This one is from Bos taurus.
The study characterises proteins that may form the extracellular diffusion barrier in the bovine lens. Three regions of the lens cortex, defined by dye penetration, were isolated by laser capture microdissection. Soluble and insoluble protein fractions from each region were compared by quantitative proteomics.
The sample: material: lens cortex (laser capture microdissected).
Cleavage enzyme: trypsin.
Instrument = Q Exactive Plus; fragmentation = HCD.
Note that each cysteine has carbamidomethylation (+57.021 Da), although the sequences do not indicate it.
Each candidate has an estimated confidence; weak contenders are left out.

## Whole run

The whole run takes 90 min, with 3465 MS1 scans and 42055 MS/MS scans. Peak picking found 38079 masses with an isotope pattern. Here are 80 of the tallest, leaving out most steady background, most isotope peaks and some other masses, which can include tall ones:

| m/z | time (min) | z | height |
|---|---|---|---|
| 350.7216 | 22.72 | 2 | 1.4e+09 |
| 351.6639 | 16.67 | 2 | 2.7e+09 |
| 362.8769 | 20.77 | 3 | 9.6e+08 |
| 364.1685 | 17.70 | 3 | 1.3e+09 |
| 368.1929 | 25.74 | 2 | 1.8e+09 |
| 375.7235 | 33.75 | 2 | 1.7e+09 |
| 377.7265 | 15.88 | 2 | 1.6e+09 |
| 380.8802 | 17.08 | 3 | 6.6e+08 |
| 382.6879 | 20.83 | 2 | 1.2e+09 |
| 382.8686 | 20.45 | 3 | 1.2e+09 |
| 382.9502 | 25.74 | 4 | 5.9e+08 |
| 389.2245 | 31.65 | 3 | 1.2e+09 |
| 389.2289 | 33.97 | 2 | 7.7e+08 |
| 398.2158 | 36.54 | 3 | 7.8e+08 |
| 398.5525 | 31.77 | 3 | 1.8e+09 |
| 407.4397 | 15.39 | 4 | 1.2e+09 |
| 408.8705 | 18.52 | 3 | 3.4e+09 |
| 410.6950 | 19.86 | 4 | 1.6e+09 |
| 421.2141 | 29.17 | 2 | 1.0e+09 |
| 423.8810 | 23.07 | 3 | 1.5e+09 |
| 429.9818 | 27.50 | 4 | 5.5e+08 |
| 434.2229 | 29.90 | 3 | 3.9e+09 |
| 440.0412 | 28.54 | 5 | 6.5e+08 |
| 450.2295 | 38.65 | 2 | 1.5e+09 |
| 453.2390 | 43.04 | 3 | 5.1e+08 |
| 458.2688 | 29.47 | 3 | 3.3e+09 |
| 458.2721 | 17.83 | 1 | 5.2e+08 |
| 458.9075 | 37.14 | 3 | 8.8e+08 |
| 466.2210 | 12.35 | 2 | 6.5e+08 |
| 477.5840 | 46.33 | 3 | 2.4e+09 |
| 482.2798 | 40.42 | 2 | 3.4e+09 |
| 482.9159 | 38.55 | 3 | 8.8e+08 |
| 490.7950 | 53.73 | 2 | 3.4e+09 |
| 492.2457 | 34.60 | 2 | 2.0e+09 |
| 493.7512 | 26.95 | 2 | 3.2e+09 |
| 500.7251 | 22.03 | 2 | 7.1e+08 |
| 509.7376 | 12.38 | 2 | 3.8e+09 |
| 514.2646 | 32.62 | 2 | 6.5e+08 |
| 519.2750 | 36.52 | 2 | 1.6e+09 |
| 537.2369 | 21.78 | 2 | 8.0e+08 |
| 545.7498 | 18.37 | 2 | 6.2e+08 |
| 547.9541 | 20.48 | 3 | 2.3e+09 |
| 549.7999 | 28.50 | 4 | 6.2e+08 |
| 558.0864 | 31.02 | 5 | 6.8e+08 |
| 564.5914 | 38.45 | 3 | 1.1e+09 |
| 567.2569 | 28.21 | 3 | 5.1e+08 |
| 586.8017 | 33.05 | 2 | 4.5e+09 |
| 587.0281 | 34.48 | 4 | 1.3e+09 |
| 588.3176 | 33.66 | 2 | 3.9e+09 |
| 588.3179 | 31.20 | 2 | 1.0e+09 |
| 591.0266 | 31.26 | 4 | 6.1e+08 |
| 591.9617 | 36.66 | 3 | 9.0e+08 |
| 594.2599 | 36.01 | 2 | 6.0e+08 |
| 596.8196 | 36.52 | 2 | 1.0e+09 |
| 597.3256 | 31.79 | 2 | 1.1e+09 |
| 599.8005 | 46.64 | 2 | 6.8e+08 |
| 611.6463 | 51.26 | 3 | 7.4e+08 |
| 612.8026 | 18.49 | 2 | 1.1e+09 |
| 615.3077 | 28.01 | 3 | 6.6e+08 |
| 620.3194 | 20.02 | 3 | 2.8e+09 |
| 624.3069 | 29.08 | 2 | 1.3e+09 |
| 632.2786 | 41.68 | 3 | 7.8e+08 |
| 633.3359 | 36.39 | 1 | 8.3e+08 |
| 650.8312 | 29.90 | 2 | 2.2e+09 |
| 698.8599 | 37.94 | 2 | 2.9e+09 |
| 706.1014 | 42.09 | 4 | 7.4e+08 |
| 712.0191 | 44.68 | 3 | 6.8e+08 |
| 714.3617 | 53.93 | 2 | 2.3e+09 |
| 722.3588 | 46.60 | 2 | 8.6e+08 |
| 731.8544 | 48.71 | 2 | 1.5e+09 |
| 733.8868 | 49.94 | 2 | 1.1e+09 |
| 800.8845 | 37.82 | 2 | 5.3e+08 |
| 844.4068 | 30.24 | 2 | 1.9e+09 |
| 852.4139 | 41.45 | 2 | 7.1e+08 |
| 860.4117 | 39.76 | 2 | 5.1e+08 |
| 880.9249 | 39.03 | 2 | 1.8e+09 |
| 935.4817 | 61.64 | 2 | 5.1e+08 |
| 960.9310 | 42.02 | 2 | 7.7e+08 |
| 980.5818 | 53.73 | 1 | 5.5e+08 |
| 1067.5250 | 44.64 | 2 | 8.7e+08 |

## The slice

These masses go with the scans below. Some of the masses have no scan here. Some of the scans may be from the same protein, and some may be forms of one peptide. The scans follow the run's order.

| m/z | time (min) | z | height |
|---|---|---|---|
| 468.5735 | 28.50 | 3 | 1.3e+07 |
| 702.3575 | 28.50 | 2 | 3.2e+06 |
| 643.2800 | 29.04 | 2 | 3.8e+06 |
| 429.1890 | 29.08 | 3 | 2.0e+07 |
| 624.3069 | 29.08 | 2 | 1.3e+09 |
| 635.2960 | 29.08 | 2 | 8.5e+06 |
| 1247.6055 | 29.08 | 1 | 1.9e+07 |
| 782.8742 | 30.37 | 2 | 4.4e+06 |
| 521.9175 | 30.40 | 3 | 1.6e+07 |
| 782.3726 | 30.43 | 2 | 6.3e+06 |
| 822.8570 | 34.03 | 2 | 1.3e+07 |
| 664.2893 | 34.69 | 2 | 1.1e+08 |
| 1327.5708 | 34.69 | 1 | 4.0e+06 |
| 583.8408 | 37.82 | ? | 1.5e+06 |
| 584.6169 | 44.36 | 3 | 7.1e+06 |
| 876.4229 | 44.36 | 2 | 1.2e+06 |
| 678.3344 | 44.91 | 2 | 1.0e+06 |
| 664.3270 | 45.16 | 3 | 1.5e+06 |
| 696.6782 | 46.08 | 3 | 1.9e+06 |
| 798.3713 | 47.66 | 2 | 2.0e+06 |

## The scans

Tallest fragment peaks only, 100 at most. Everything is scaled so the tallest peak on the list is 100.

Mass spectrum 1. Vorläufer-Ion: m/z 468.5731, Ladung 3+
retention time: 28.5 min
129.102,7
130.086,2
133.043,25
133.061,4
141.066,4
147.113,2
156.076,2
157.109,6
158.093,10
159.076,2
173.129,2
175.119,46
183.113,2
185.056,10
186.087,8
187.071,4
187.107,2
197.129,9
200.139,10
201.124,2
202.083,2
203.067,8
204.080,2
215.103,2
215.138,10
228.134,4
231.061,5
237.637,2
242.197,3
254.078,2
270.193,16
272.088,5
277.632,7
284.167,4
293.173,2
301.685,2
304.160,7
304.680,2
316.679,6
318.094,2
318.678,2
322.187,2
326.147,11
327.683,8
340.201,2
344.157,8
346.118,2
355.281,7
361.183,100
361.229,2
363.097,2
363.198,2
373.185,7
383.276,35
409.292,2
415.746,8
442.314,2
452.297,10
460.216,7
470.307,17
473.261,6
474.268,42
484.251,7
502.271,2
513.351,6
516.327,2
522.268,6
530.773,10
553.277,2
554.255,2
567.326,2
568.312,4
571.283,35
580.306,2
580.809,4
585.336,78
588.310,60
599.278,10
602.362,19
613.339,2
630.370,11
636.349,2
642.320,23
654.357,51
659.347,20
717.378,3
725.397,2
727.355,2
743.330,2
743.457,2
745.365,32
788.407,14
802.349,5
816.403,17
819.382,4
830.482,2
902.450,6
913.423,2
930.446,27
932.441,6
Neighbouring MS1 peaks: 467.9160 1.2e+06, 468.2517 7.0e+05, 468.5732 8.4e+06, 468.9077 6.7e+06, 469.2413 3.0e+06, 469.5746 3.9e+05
Match: RLLSDCANIGER 99%
Source protein: Beta-crystallin A2 (CRYBA2, P26444)
Assignments: 133.043 [C(cam) immonium], 157.109 [y1-H2O], 158.093 [y1-NH3], 159.076 [int(GE-CO)], 173.129 [int(LS-CO)], 175.119 [y1], 183.113 [int(LS-H2O)], 185.056 [int(SD-H2O)], 186.087 [int(AN)], 187.071 [int(GE)], 200.139 [int(NI-CO)], 201.124 [int(LS)], 203.067 [int(SD)], 228.134 [int(NI)], 237.637 [y4^2+], 242.197 [a2], 270.193 [b2], 284.167 [b5-H2O^2+], 293.173 [b5^2+], 304.160 [y2], 344.157 [y3-NH3], 346.118 [int(CAN)], 355.281 [a3], 361.183 [y3], 363.097 [int(SDC)], 373.185 [b6^2+], 383.276 [b3], 442.314 [a4], 452.297 [b4-H2O], 470.307 [b4], 474.268 [y4], 522.268 [b9^2+], 567.326 [b5-H2O], 568.312 [b5-NH3], 571.283 [y5-NH3], 585.336 [b5], 588.310 [y5], 642.320 [y6-NH3], 659.347 [y6], 727.355 [b6-H2O], 745.365 [b6], 788.407 [a7], 802.349 [y7-NH3], 816.403 [b7], 819.382 [y7], 902.450 [a8], 913.423 [b8-NH3], 930.446 [b8]

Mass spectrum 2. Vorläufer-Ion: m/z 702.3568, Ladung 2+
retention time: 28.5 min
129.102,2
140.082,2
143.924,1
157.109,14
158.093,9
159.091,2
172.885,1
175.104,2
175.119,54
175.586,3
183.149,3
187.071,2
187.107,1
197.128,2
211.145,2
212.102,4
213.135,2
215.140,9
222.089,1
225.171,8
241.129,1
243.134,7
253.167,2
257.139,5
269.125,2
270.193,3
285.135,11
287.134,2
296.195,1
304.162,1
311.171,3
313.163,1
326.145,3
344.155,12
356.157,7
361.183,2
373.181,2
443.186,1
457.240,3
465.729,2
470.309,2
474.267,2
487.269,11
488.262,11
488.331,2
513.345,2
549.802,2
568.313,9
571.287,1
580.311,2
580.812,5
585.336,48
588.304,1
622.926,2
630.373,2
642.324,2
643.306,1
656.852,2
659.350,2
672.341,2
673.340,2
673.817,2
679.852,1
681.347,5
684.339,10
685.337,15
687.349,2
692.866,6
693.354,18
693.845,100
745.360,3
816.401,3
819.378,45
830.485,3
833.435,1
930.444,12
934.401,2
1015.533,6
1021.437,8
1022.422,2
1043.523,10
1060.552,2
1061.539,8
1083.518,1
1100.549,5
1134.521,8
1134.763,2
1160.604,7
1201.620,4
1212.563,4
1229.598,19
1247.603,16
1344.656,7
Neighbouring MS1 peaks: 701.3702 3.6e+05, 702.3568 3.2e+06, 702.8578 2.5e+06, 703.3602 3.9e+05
Same neutral mass as scan 1, at another charge and at about the same time. Recurring here: that scan's b8, y1, y2, y3, y4, y5, y6 and y7.
Match: RLLSDCANIGER 99%
Source protein: Beta-crystallin A2 (CRYBA2, P26444)
Assignments: 157.109 [y1-H2O], 158.093 [y1-NH3], 175.119 [y1], 187.071 [int(GE)], 253.167 [b2-NH3], 270.193 [b2], 287.134 [y2-NH3], 304.162 [y2], 344.155 [y3-NH3], 361.183 [y3], 373.181 [b6^2+], 457.240 [y4-NH3], 465.729 [b8^2+], 470.309 [b4], 474.267 [y4], 568.313 [b5-NH3], 571.287 [y5-NH3], 585.336 [b5], 588.304 [y5], 642.324 [y6-NH3], 659.350 [y6], 693.354 [prec-H2O^2+], 693.845 [prec-NH3^2+], 745.360 [b6], 816.401 [b7], 819.378 [y7], 930.444 [b8], 934.401 [y8], 1015.533 [a9], 1021.437 [y9], 1043.523 [b9], 1083.518 [b10-NH3], 1100.549 [b10], 1134.521 [y10], 1212.563 [b11-NH3], 1229.598 [b11], 1247.603 [y11]

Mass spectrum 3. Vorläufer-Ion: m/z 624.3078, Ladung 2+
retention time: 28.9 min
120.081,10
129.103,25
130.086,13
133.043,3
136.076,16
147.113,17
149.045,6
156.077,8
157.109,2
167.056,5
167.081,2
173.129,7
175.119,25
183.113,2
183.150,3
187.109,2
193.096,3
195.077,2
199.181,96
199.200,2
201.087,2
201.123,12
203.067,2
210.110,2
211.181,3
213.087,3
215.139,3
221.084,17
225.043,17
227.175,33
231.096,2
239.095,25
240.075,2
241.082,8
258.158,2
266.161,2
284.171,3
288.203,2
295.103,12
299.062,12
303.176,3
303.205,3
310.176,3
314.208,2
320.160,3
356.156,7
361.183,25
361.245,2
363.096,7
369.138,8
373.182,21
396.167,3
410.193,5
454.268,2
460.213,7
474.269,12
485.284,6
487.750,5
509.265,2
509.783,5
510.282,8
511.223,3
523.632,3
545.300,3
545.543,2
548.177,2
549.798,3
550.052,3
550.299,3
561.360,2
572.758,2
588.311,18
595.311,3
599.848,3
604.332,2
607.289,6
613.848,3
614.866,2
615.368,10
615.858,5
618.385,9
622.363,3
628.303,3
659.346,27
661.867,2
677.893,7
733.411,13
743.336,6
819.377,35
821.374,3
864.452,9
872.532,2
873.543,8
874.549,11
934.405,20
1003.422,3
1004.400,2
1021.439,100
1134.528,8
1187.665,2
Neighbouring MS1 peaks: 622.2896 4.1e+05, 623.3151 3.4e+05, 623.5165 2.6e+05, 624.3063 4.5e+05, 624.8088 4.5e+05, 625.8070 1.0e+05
Relative to scan 1, the neutral mass is about 156.10 Da lighter. The peaks in common include that scan's y1, y3, y4, y5, y6 and y7. Moved by the same mass: scan 1's b3 to 227.175 (b2 here), b4 to 314.208 (b3 here).
Match: LLSDCANIGER 99%
Source protein: Beta-crystallin A2 (CRYBA2, P26444)
Assignments: 133.043 [C(cam) immonium], 157.109 [y1-H2O], 173.129 [int(LS-CO)], 175.119 [y1], 183.113 [int(LS-H2O)], 199.181 [a2], 201.123 [int(LS)], 203.067 [int(SD)], 227.175 [b2], 314.208 [b3], 361.183 [y3], 363.096 [int(SDC)], 410.193 [y7^2+], 474.269 [y4], 511.223 [y9^2+], 588.311 [y5], 659.346 [y6], 819.377 [y7], 934.405 [y8], 1003.422 [y9-H2O], 1021.439 [y9], 1134.528 [y10]

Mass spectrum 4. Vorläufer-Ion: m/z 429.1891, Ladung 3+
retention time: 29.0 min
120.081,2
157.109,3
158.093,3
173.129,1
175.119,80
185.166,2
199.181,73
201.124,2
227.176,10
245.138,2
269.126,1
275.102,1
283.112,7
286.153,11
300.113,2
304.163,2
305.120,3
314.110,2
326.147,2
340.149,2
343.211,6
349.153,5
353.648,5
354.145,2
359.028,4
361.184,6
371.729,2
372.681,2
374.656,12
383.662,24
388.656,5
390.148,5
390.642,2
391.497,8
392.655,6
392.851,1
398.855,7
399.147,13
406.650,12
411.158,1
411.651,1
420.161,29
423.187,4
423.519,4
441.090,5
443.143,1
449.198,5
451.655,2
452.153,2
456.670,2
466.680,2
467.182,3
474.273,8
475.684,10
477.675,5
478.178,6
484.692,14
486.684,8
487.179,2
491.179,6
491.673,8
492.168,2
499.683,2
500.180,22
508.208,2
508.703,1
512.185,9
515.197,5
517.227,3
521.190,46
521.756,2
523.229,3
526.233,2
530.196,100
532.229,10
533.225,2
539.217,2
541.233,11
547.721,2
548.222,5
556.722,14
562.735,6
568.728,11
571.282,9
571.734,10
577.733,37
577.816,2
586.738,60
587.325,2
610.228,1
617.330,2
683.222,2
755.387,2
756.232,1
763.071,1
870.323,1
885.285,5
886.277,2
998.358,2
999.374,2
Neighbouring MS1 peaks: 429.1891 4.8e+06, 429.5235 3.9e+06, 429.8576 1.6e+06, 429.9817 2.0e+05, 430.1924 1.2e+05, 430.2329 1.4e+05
Relative to scan 3, the neutral mass is about 37.94 Da heavier. Recurring here: scan 3's b2, y1, y3 and y4. Moved by the same mass, divided by the ion's charge: that scan's y9^2+ to 530.196.
Match: LLSDCANIGER with a calcium ion in place of two protons (+37.947 Da) (unlocalised) 90%
Source protein: Beta-crystallin A2 (CRYBA2, P26444)
Assignments: 157.109 [y1-H2O], 158.093 [y1-NH3], 173.129 [int(LS-CO)], 175.119 [y1], 199.181 [a2], 201.124 [int(LS)], 227.176 [b2], 286.153 [y2-H2O], 304.163 [y2], 361.184 [y3], 391.497 [y10^3+], 423.187 [prec-H2O^3+], 423.519 [prec-H2O^3+ M+1], 467.182 [b4], 474.273 [y4], 477.675 [y8-H2O^2+], 478.178 [y8-H2O^2+ M+1], 486.684 [y8^2+], 521.190 [y9-H2O^2+], 530.196 [y9^2+], 571.282 [y5-NH3], 577.733 [y10-H2O^2+], 586.738 [y10^2+]

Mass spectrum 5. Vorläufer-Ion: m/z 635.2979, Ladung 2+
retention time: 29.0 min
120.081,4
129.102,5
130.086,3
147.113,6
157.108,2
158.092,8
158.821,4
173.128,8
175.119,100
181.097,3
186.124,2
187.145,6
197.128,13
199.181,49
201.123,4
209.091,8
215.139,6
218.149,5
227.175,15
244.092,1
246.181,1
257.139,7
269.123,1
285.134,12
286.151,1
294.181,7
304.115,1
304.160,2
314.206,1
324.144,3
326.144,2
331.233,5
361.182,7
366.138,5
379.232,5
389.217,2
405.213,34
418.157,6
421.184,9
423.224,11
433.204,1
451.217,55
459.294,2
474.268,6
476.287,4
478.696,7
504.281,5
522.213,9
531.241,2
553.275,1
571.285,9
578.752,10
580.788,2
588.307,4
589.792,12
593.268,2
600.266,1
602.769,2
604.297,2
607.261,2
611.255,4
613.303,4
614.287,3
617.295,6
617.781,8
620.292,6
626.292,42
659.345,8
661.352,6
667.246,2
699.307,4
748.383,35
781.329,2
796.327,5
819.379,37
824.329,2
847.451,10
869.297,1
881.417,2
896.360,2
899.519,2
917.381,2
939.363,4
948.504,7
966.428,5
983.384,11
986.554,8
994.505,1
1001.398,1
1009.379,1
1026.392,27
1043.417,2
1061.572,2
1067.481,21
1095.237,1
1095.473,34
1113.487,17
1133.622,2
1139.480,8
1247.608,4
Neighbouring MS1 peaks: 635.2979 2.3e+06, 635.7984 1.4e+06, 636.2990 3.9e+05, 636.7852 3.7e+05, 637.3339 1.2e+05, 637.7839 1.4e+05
Compared with scan 3, the neutral mass is about 21.98 Da heavier. Shared peaks include scan 3's b2, b3, y1, y3, y4, y5, y6 and y7. Moved by the same mass, divided by the ion's charge: scan 3's y9 to 1043.417, y9^2+ to 522.213.
Match: LLSDCANIGER + a sodium ion in place of a proton (+21.982 Da) (site open) 90%
Source protein: Beta-crystallin A2 (CRYBA2, P26444)
Assignments: 157.108 [y1-H2O], 158.092 [y1-NH3], 173.128 [int(LS-CO)], 175.119 [y1], 199.181 [a2], 201.123 [int(LS)], 227.175 [b2], 286.151 [y2-H2O], 304.160 [y2], 314.206 [b3], 361.182 [y3], 423.224 [a4], 433.204 [b4-H2O], 451.217 [b4], 474.268 [y4], 478.696 [y8^2+], 522.213 [y9^2+], 571.285 [y5-NH3], 578.752 [y10^2+], 588.307 [y5], 611.255 [b5], 626.292 [prec-H2O^2+], 659.345 [y6], 796.327 [b7], 819.379 [y7], 939.363 [y8-NH3], 966.428 [b9], 1026.392 [y9-NH3], 1043.417 [y9], 1067.481 [a10], 1095.473 [b10], 1139.480 [y10-NH3]

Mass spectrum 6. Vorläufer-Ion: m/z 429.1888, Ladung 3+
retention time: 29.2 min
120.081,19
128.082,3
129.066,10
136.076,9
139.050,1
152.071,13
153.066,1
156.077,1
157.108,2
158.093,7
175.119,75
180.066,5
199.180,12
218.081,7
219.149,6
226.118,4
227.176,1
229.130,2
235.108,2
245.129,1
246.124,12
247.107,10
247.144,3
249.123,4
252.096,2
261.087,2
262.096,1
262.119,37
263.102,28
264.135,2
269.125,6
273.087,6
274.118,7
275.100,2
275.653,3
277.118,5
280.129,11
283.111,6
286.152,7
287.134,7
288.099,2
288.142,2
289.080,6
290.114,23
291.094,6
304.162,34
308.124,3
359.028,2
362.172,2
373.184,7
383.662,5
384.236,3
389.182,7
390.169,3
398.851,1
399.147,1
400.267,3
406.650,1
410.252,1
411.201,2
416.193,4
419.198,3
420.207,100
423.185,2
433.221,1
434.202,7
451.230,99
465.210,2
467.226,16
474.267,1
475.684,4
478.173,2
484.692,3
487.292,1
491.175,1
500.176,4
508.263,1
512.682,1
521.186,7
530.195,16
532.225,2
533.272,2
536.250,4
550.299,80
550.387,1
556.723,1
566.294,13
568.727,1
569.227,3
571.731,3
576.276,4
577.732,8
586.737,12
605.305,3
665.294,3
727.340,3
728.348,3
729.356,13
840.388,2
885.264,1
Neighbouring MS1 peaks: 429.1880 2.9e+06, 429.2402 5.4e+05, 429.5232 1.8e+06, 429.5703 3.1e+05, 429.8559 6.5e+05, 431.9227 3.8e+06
The same precursor as scan 4 and at about the same time. The peaks in common include that scan's b2, y1, y2, y4, y9^2+ and y10^2+.
Match: LLSDCANIGER with a calcium ion in place of two protons (+37.947 Da) (unlocalised) 90%
Source protein: Beta-crystallin A2 (CRYBA2, P26444)
Assignments: 157.108 [y1-H2O], 158.093 [y1-NH3], 175.119 [y1], 199.180 [a2], 227.176 [b2], 286.152 [y2-H2O], 287.134 [y2-NH3], 304.162 [y2], 423.185 [prec-H2O^3+], 474.267 [y4], 521.186 [y9-H2O^2+], 530.195 [y9^2+], 577.732 [y10-H2O^2+], 586.737 [y10^2+]

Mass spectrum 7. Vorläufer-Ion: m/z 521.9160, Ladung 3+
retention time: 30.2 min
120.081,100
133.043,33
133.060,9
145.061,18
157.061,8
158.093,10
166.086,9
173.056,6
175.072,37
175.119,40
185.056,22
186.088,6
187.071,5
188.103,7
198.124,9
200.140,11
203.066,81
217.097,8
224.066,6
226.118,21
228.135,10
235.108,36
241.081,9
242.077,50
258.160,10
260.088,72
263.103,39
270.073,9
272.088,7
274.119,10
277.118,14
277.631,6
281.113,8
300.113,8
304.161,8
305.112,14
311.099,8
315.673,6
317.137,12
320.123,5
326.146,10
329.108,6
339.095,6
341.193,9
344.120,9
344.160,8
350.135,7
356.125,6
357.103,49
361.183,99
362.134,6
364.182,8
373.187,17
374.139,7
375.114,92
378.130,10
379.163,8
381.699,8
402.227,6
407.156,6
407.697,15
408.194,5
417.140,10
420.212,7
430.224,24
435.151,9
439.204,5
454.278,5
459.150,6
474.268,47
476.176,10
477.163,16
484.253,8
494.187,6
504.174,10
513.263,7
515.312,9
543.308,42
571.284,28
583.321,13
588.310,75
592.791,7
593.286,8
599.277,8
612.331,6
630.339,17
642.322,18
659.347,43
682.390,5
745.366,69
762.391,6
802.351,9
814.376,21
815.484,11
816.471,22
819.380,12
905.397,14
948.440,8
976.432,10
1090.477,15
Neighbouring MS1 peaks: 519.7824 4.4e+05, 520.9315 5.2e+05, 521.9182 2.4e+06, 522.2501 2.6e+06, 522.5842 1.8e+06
Compared with scan 2, this peptide measures about 160.03 Da heavier. The peaks in common include that scan's y1, y2, y3, y4, y5, y6 and y7. Moved by the same mass: scan 2's b2 to 430.224 (b3 here), b4 to 630.339 (b5 here), b5 to 745.366 (b6 here), b6 to 905.397 (b7 here), b7 to 976.432 (b8 here).
Match: CRLLSDCANIGER 99%
Source protein: Beta-crystallin A2 (CRYBA2, P26444)
Assignments: 133.043 [a1], 158.093 [y1-NH3], 175.119 [y1], 300.113 [b2-NH3], 304.161 [y2], 315.673 [b5^2+], 317.137 [b2], 344.160 [y3-NH3], 361.183 [y3], 364.182 [b6-H2O^2+], 373.187 [b6^2+], 402.227 [a3], 430.224 [b3], 474.268 [y4], 515.312 [a4], 543.308 [b4], 571.284 [y5-NH3], 588.310 [y5], 612.331 [b5-H2O], 630.339 [b5], 642.322 [y6-NH3], 659.347 [y6], 745.366 [b6], 802.351 [y7-NH3], 819.380 [y7], 905.397 [b7], 948.440 [a8], 976.432 [b8], 1090.477 [b9]

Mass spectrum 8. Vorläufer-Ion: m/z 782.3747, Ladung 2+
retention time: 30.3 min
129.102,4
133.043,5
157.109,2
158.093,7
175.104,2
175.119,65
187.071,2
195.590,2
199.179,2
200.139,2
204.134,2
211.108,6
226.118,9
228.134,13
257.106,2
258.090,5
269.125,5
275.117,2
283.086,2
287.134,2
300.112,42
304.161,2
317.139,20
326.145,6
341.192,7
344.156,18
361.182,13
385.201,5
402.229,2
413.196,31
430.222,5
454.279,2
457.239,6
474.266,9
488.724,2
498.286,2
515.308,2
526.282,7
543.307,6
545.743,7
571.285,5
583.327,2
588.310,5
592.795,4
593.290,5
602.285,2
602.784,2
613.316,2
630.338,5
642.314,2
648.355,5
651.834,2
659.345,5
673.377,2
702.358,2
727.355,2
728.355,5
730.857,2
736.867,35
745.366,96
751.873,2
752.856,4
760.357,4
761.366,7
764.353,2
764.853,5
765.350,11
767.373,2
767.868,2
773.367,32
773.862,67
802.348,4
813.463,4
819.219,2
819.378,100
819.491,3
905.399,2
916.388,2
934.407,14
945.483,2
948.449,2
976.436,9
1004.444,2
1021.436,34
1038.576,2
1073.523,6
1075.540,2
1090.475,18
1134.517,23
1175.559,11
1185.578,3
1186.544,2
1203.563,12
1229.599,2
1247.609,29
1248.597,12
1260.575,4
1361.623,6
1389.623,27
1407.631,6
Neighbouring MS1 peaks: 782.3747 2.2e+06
The same neutral mass as scan 7, at another charge and at about the same time. The peaks in common include that scan's b9, y1, y2, y3, y4, y5, y6 and y7.
Match: CRLLSDCANIGER 99%
Source protein: Beta-crystallin A2 (CRYBA2, P26444)
Assignments: 133.043 [a1], 157.109 [y1-H2O], 158.093 [y1-NH3], 175.119 [y1], 187.071 [int(GE)], 200.139 [int(NI-CO)], 228.134 [int(NI)], 287.134 [y2-NH3], 300.112 [b2-NH3], 304.161 [y2], 317.139 [b2], 344.156 [y3-NH3], 361.182 [y3], 402.229 [a3], 413.196 [b3-NH3], 430.222 [b3], 457.239 [y4-NH3], 474.266 [y4], 488.724 [b8^2+], 526.282 [b4-NH3], 543.307 [b4], 545.743 [b9^2+], 571.285 [y5-NH3], 588.310 [y5], 602.285 [b10^2+], 602.784 [b10^2+ M+1], 613.316 [b5-NH3], 630.338 [b5], 642.314 [y6-NH3], 659.345 [y6], 702.358 [y12^2+], 727.355 [b6-H2O], 745.366 [b6], 773.367 [prec-H2O^2+], 773.862 [prec-NH3^2+], 802.348 [y7-NH3], 819.378 [y7], 905.399 [b7], 916.388 [y8-H2O], 934.407 [y8], 976.436 [b8], 1021.436 [y9], 1090.475 [b9], 1134.517 [y10], 1175.559 [a10], 1186.544 [b10-NH3], 1203.563 [b10], 1229.599 [y11-H2O], 1247.609 [y11], 1260.575 [b11], 1361.623 [a12], 1389.623 [b12]

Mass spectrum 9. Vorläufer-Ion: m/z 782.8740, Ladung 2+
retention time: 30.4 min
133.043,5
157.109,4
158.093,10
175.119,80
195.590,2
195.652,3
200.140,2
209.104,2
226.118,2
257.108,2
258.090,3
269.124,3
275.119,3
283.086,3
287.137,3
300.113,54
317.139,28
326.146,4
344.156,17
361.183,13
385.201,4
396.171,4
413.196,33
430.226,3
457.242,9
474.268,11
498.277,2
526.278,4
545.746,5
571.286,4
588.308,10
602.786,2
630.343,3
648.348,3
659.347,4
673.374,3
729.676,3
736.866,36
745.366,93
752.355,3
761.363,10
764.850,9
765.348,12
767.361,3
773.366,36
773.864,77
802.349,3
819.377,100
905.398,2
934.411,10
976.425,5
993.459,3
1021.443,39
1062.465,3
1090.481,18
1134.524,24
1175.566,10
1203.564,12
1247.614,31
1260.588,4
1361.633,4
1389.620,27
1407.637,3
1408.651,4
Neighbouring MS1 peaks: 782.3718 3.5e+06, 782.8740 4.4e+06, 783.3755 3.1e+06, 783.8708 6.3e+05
Match: CRLLSDCANIGER as its M+1 isotope 99%
Source protein: Beta-crystallin A2 (CRYBA2, P26444)
Assignments: 133.043 [a1], 157.109 [y1-H2O], 158.093 [y1-NH3], 175.119 [y1], 287.137 [y2-NH3], 300.113 [b2-NH3], 317.139 [b2], 344.156 [y3-NH3], 361.183 [y3], 413.196 [b3-NH3], 430.226 [b3], 457.242 [y4-NH3], 474.268 [y4], 526.278 [b4-NH3], 545.746 [b9^2+], 571.286 [y5-NH3], 588.308 [y5], 630.343 [b5], 659.347 [y6], 745.366 [b6], 773.366 [prec-H2O^2+], 773.864 [prec-NH3^2+], 802.349 [y7-NH3], 819.377 [y7], 905.398 [b7], 934.411 [y8], 976.425 [b8], 1021.443 [y9], 1090.481 [b9], 1134.524 [y10], 1175.566 [a10], 1203.564 [b10], 1247.614 [y11], 1260.588 [b11], 1361.633 [a12], 1389.620 [b12]

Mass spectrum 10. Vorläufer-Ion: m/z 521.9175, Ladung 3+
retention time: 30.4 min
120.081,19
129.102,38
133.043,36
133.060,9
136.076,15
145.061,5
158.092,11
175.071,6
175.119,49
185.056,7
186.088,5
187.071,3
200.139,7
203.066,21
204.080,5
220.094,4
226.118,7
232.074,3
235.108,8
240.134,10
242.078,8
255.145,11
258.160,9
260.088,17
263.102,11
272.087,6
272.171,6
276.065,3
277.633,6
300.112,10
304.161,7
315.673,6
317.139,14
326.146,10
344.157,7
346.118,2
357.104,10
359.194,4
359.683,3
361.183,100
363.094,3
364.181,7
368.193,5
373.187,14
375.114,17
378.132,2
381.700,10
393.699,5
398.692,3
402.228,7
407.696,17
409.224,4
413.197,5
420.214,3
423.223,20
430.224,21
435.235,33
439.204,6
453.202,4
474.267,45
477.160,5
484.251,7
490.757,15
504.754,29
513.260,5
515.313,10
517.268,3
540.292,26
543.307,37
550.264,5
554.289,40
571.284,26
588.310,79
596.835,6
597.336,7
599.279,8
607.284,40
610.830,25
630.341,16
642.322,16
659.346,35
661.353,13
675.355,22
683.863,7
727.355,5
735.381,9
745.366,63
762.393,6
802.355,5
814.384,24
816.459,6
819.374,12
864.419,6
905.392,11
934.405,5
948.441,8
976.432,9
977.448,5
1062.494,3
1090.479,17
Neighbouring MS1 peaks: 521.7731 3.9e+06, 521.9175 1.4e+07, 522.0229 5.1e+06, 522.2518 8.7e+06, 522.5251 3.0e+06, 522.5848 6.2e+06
Same neutral mass as scan 8, at another charge and at about the same time. Shared peaks include that scan's y1, y2, y3, y4, y5, y6, y7 and y8.
Match: CRLLSDCANIGER 99%
Source protein: Beta-crystallin A2 (CRYBA2, P26444)
Assignments: 133.043 [a1], 158.092 [y1-NH3], 175.071 [int(SD-CO)], 175.119 [y1], 185.056 [int(SD-H2O)], 186.088 [int(AN)], 187.071 [int(GE)], 203.066 [int(SD)], 204.080 [int(CA-CO)], 232.074 [int(CA)], 276.065 [int(DC)], 300.112 [b2-NH3], 304.161 [y2], 315.673 [b5^2+], 317.139 [b2], 344.157 [y3-NH3], 346.118 [int(CAN)], 361.183 [y3], 363.094 [int(SDC)], 364.181 [b6-H2O^2+], 373.187 [b6^2+], 402.228 [a3], 413.197 [b3-NH3], 430.224 [b3], 453.202 [b7^2+], 474.267 [y4], 515.313 [a4], 543.307 [b4], 571.284 [y5-NH3], 588.310 [y5], 630.341 [b5], 642.322 [y6-NH3], 659.346 [y6], 727.355 [b6-H2O], 745.366 [b6], 802.355 [y7-NH3], 819.374 [y7], 905.392 [b7], 934.405 [y8], 948.441 [a8], 976.432 [b8], 1090.479 [b9]

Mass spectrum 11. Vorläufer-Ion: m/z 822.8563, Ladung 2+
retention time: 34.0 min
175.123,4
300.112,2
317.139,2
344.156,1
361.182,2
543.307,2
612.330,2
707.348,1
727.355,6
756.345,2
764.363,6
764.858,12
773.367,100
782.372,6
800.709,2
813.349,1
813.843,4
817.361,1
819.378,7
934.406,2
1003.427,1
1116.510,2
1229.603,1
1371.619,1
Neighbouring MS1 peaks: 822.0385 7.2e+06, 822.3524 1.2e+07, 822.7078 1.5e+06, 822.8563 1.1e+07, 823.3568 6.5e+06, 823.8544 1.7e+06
Match: CRLLS[+79.9663]DCANIGER as its M+1 isotope 99%
Source protein: Beta-crystallin A2 (CRYBA2, P26444)
Assignments: 300.112 [b2-NH3], 317.139 [b2], 344.156 [y3-NH3], 361.182 [y3], 543.307 [b4], 612.330 [b5-H3PO4], 727.355 [b6-H3PO4], 773.367 [prec-H3PO4^2+], 813.349 [prec-H2O^2+], 813.843 [prec-NH3^2+], 819.378 [y7], 934.406 [y8], 1003.427 [y9-H3PO4], 1116.510 [y10-H3PO4], 1229.603 [y11-H3PO4], 1371.619 [b12-H3PO4]

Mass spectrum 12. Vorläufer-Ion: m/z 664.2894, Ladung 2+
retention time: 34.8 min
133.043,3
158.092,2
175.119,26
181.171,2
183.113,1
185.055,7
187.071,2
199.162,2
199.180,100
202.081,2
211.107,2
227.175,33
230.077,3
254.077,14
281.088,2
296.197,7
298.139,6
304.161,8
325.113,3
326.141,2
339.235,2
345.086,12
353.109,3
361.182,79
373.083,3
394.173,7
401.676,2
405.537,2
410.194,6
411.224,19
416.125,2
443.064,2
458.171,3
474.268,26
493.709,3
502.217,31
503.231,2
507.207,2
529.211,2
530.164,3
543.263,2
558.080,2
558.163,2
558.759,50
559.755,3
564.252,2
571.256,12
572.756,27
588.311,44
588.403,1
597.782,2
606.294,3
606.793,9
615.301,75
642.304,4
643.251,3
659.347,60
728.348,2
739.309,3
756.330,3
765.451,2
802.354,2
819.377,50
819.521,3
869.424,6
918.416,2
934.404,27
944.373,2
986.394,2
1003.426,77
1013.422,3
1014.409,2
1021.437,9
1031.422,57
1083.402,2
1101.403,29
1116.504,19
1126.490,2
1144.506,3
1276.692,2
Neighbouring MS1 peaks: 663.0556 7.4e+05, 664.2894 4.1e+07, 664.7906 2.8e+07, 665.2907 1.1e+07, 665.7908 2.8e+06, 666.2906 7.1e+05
Compared with scan 3, the neutral mass is about 79.96 Da heavier. Shared peaks include scan 3's y1, y3, y4, y5, y6, y7, y7^2+ and y8. Moved by the same mass: scan 3's b3 to 394.173, y9 to 1101.403.
Match: LLS[+79.9663]DCANIGER 99%
Source protein: Beta-crystallin A2 (CRYBA2, P26444)
Assignments: 133.043 [C(cam) immonium], 158.092 [y1-NH3], 175.119 [y1], 187.071 [int(GE)], 199.180 [a2], 227.175 [b2], 281.088 [int(LS[+79.9663])], 296.197 [b3-H3PO4], 304.161 [y2], 361.182 [y3], 394.173 [b3], 401.676 [y7-NH3^2+], 410.194 [y7^2+], 411.224 [b4-H3PO4], 443.064 [int(S[+79.9663]DC)], 474.268 [y4], 502.217 [y9-H3PO4^2+], 558.759 [y10-H3PO4^2+], 571.256 [b5-H3PO4], 588.311 [y5], 615.301 [prec-H3PO4^2+], 659.347 [y6], 756.330 [b7-H3PO4], 802.354 [y7-NH3], 819.377 [y7], 869.424 [b8-H3PO4], 934.404 [y8], 1003.426 [y9-H3PO4], 1083.402 [y9-H2O], 1101.403 [y9], 1116.504 [y10-H3PO4]

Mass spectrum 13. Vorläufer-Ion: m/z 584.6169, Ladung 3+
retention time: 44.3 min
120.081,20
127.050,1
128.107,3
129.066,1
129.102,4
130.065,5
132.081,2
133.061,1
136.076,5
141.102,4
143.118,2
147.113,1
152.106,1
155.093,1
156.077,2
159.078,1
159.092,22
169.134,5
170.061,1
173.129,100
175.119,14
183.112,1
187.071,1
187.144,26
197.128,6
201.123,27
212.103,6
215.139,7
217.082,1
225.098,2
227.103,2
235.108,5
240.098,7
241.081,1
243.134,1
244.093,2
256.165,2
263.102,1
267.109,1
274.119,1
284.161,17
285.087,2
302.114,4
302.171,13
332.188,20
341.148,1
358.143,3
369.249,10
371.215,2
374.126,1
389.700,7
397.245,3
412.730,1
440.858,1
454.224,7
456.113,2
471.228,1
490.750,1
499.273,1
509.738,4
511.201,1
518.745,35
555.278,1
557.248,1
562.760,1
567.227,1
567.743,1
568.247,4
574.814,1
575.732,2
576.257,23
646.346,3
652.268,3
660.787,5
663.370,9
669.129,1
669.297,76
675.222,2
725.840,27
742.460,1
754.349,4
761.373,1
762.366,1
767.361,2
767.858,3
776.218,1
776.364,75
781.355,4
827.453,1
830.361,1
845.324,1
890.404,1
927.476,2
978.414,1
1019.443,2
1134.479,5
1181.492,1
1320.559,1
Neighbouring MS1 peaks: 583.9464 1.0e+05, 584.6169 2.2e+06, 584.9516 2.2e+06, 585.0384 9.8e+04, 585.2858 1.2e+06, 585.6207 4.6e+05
Match: SLTLWDEEDFQGRR 99%
Source protein: Beta-crystallin A2 (CRYBA2, P26444)
Assignments: 120.081 [F immonium], 159.092 [W immonium], 173.129 [a2], 175.119 [y1], 183.112 [b2-H2O], 187.144 [int(LT-CO)], 197.128 [int(LT-H2O)], 201.123 [b2], 215.139 [int(LT)], 235.108 [int(DF-CO)], 263.102 [int(DF)], 274.119 [int(WD-CO)], 284.161 [b3-H2O], 302.114 [int(WD)], 302.171 [b3], 332.188 [y5^2+], 371.215 [y3-NH3], 389.700 [y6^2+], 397.245 [b4-H2O], 454.224 [y7^2+], 499.273 [y4-NH3], 509.738 [y8-H2O^2+], 518.745 [y8^2+], 567.743 [y9-NH3^2+], 576.257 [y9^2+], 646.346 [y5-NH3], 660.787 [y10-NH3^2+], 663.370 [y5], 669.297 [y10^2+], 725.840 [y11^2+], 761.373 [y6-NH3], 767.361 [y12-H2O^2+], 767.858 [y12-NH3^2+], 776.364 [y12^2+], 890.404 [y7-NH3], 1134.479 [y9-NH3], 1320.559 [y10-NH3]

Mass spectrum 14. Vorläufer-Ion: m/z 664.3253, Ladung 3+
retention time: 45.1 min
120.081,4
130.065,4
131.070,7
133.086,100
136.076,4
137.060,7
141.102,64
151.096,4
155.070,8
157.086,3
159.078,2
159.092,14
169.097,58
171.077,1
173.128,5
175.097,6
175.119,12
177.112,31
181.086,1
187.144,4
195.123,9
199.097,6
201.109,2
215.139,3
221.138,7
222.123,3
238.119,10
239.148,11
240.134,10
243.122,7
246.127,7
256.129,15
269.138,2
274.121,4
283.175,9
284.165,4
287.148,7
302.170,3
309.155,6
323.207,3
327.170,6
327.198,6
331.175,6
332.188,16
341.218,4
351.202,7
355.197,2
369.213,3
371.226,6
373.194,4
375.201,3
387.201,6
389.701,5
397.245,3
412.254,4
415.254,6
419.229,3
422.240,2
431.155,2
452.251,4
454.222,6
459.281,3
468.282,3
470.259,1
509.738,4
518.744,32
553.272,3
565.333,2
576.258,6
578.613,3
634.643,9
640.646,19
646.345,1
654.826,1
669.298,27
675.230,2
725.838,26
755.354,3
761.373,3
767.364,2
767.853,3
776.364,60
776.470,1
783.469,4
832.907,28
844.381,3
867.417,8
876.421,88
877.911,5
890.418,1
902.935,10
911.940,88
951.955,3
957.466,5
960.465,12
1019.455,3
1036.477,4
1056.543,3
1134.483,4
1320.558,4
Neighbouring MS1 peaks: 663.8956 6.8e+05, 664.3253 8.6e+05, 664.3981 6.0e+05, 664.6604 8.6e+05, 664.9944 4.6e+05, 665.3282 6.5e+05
Relative to scan 13, this peptide measures about 239.13 Da heavier. Recurring here: scan 13's y5^2+, y6^2+, y7^2+, y8^2+, y9^2+, y10^2+, y11^2+ and y12^2+.
Match: APASLTLWDEEDFQGRR 99%
Source protein: Beta-crystallin A2 (CRYBA2, P26444)
Assignments: 120.081 [F immonium], 141.102 [a2], 159.078 [int(AS)], 159.092 [W immonium], 169.097 [b2], 175.119 [y1], 187.144 [int(LT-CO)], 215.139 [int(LT)], 222.123 [b3-H2O], 238.119 [int(PAS-H2O)], 240.134 [b3], 256.129 [int(PAS)], 302.170 [int(SLT)], 309.155 [b4-H2O], 327.170 [b4], 332.188 [y5^2+], 369.213 [int(PASL)], 389.701 [y6^2+], 415.254 [int(SLTL)], 422.240 [b5-H2O], 431.155 [int(WDE)], 454.222 [y7^2+], 470.259 [int(PASLT)], 509.738 [y8-H2O^2+], 518.744 [y8^2+], 576.258 [y9^2+], 640.646 [y16^3+], 646.345 [y5-NH3], 669.298 [y10^2+], 725.838 [y11^2+], 761.373 [y6-NH3], 767.364 [y12-H2O^2+], 767.853 [y12-NH3^2+], 776.364 [y12^2+], 832.907 [y13^2+], 867.417 [y14-H2O^2+], 876.421 [y14^2+], 890.418 [y7-NH3], 902.935 [y15-H2O^2+], 911.940 [y15^2+], 951.955 [y16-NH3^2+], 960.465 [y16^2+], 1019.455 [y8-NH3], 1036.477 [y8], 1134.483 [y9-NH3], 1320.558 [y10-NH3]

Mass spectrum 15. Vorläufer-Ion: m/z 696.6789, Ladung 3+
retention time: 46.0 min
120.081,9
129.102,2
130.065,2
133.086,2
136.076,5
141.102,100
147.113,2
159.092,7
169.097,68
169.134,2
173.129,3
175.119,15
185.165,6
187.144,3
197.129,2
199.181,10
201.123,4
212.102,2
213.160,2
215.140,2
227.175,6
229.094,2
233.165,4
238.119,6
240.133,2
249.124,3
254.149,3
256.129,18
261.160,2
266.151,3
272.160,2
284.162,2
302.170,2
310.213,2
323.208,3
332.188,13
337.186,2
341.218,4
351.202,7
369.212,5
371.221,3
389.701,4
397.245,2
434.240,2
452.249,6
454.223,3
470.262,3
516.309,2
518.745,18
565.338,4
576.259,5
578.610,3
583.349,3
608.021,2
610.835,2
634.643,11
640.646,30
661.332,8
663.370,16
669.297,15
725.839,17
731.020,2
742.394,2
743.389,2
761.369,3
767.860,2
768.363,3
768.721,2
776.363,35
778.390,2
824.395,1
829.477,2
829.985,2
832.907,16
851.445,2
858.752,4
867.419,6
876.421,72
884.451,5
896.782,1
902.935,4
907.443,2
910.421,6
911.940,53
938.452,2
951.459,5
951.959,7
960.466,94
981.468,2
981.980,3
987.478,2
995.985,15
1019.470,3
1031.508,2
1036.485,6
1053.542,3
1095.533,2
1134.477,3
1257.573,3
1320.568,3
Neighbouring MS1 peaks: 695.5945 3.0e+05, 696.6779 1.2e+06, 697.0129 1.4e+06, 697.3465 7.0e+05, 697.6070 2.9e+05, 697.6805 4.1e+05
Against scan 14, this peptide measures about 97.06 Da heavier. Recurring here: scan 14's y10^2+, y11^2+, y12^2+, y13^2+, y14^2+, y15^2+, y16^2+ and y16^3+. Shifted by that mass: that scan's b2 to 266.151 (b3 here), b3 to 337.186 (b4 here).
Match: PAPASLTLWDEEDFQGRR 99%
Source protein: Beta-crystallin A2 (CRYBA2, P26444)
Assignments: 120.081 [F immonium], 141.102 [a2], 159.092 [W immonium], 169.097 [b2], 173.129 [int(SL-CO)], 175.119 [y1], 187.144 [int(LT-CO)], 197.129 [int(LT-H2O)], 201.123 [int(SL)], 215.140 [int(LT)], 238.119 [int(PAS-H2O)], 240.133 [int(APA)], 254.149 [int(ASL-H2O)], 256.129 [int(PAS)], 266.151 [b3], 272.160 [int(ASL)], 284.162 [int(SLT-H2O)], 302.170 [int(SLT)], 332.188 [y5^2+], 337.186 [b4], 369.212 [int(PASL)], 389.701 [y6^2+], 454.223 [y7^2+], 470.262 [int(PASLT)], 518.745 [y8^2+], 576.259 [y9^2+], 583.349 [int(PASLTL)], 640.646 [y16^3+], 663.370 [y5], 669.297 [y10^2+], 725.839 [y11^2+], 761.369 [y6-NH3], 776.363 [y12^2+], 778.390 [y6], 824.395 [y13-NH3^2+], 832.907 [y13^2+], 867.419 [y14-H2O^2+], 876.421 [y14^2+], 902.935 [y15-H2O^2+], 907.443 [y7], 911.940 [y15^2+], 951.459 [y16-H2O^2+], 951.959 [y16-NH3^2+], 960.466 [y16^2+], 987.478 [y17-NH3^2+], 995.985 [y17^2+], 1036.485 [y8], 1134.477 [y9-NH3], 1320.568 [y10-NH3]

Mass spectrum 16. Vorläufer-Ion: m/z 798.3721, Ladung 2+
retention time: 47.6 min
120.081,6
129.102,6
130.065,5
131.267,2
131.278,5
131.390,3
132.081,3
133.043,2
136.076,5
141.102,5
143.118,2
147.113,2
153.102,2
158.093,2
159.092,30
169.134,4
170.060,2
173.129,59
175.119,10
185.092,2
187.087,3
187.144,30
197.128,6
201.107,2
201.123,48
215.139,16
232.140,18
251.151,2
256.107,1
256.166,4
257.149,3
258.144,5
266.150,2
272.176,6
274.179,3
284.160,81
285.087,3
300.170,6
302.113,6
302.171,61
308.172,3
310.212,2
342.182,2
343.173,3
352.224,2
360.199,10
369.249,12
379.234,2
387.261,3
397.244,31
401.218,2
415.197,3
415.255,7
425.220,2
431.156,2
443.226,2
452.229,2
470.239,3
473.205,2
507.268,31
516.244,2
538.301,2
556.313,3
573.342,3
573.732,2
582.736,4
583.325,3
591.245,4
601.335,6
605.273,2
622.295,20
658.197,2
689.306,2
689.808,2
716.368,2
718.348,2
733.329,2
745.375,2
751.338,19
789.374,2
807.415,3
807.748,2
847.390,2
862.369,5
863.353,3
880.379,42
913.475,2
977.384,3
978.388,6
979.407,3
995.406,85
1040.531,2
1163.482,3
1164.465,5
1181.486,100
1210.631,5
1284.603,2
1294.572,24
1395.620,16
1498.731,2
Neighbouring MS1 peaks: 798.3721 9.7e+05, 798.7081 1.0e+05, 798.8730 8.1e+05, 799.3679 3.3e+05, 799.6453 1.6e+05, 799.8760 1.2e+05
Against scan 13, this peptide measures about 156.10 Da lighter. Recurring here: scan 13's b2, b3 and y1. Moved by the same mass, divided by the ion's charge: scan 13's y5 to 507.268 (y4 here), y10^2+ to 591.245 (y9^2+ here).
Match: SLTLWDEEDFQGR 99%
Source protein: Beta-crystallin A2 (CRYBA2, P26444)
Assignments: 120.081 [F immonium], 158.093 [y1-NH3], 159.092 [W immonium], 173.129 [a2], 175.119 [y1], 187.144 [int(LT-CO)], 197.128 [int(LT-H2O)], 201.123 [b2], 215.139 [int(LT)], 232.140 [y2], 272.176 [int(LW-CO)], 274.179 [a3], 284.160 [b3-H2O], 300.170 [int(LW)], 302.113 [int(WD)], 302.171 [b3], 343.173 [y3-NH3], 360.199 [y3], 387.261 [a4], 397.244 [b4-H2O], 401.218 [int(TLW)], 415.197 [int(LWD)], 415.255 [b4], 431.156 [int(WDE)], 507.268 [y4], 516.244 [int(TLWD)], 573.342 [a5], 582.736 [y9-NH3^2+], 583.325 [b5-H2O], 591.245 [y9^2+], 601.335 [b5], 605.273 [y5-NH3], 622.295 [y5], 689.306 [y11-H2O^2+], 689.808 [y11-H2O^2+ M+1], 716.368 [b6], 733.329 [y6-H2O], 751.338 [y6], 862.369 [y7-H2O], 863.353 [y7-NH3], 880.379 [y7], 978.388 [y8-NH3], 995.406 [y8], 1163.482 [y9-H2O], 1164.465 [y9-NH3], 1181.486 [y9], 1294.572 [y10], 1395.620 [y11]

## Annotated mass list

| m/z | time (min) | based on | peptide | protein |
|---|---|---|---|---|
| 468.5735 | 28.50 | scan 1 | RLLSDCANIGER | CRYBA2 |
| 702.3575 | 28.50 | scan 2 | RLLSDCANIGER | CRYBA2 |
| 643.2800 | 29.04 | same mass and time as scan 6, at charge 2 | LLSDCANIGER and a calcium ion in place of two protons (+37.947 Da), position not fixed by the fragments | CRYBA2 |
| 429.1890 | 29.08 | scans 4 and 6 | LLSDCANIGER, carrying a calcium ion in place of two protons (+37.947 Da) at an undetermined site | CRYBA2 |
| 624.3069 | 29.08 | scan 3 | LLSDCANIGER | CRYBA2 |
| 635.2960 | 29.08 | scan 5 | LLSDCANIGER and a sodium ion in place of a proton (+21.982 Da), position not fixed by the fragments | CRYBA2 |
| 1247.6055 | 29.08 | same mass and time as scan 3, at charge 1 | LLSDCANIGER | CRYBA2 |
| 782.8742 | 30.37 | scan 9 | CRLLSDCANIGER as its M+1 isotope | CRYBA2 |
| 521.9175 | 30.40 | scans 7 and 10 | CRLLSDCANIGER | CRYBA2 |
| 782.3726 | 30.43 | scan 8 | CRLLSDCANIGER | CRYBA2 |
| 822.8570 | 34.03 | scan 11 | CRLLS[+79.9663]DCANIGER as its M+1 isotope | CRYBA2 |
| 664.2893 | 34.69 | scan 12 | LLS[+79.9663]DCANIGER | CRYBA2 |
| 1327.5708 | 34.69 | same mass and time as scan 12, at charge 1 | LLS[+79.9663]DCANIGER | CRYBA2 |
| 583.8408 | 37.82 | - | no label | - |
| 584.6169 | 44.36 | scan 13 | SLTLWDEEDFQGRR | CRYBA2 |
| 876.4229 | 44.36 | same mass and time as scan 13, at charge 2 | SLTLWDEEDFQGRR | CRYBA2 |
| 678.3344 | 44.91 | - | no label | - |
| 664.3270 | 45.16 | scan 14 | APASLTLWDEEDFQGRR | CRYBA2 |
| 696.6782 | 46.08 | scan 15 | PAPASLTLWDEEDFQGRR | CRYBA2 |
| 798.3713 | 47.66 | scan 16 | SLTLWDEEDFQGR | CRYBA2 |

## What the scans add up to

- Scans 1, 2, 3, 4, 5, 6, 7, 8, 9, 10, 11, 12, 13, 14, 15 and 16: 7 peptides of Beta-crystallin A2 (CRYBA2, P26444). These scans cover residues 9-39 of its 197 residues.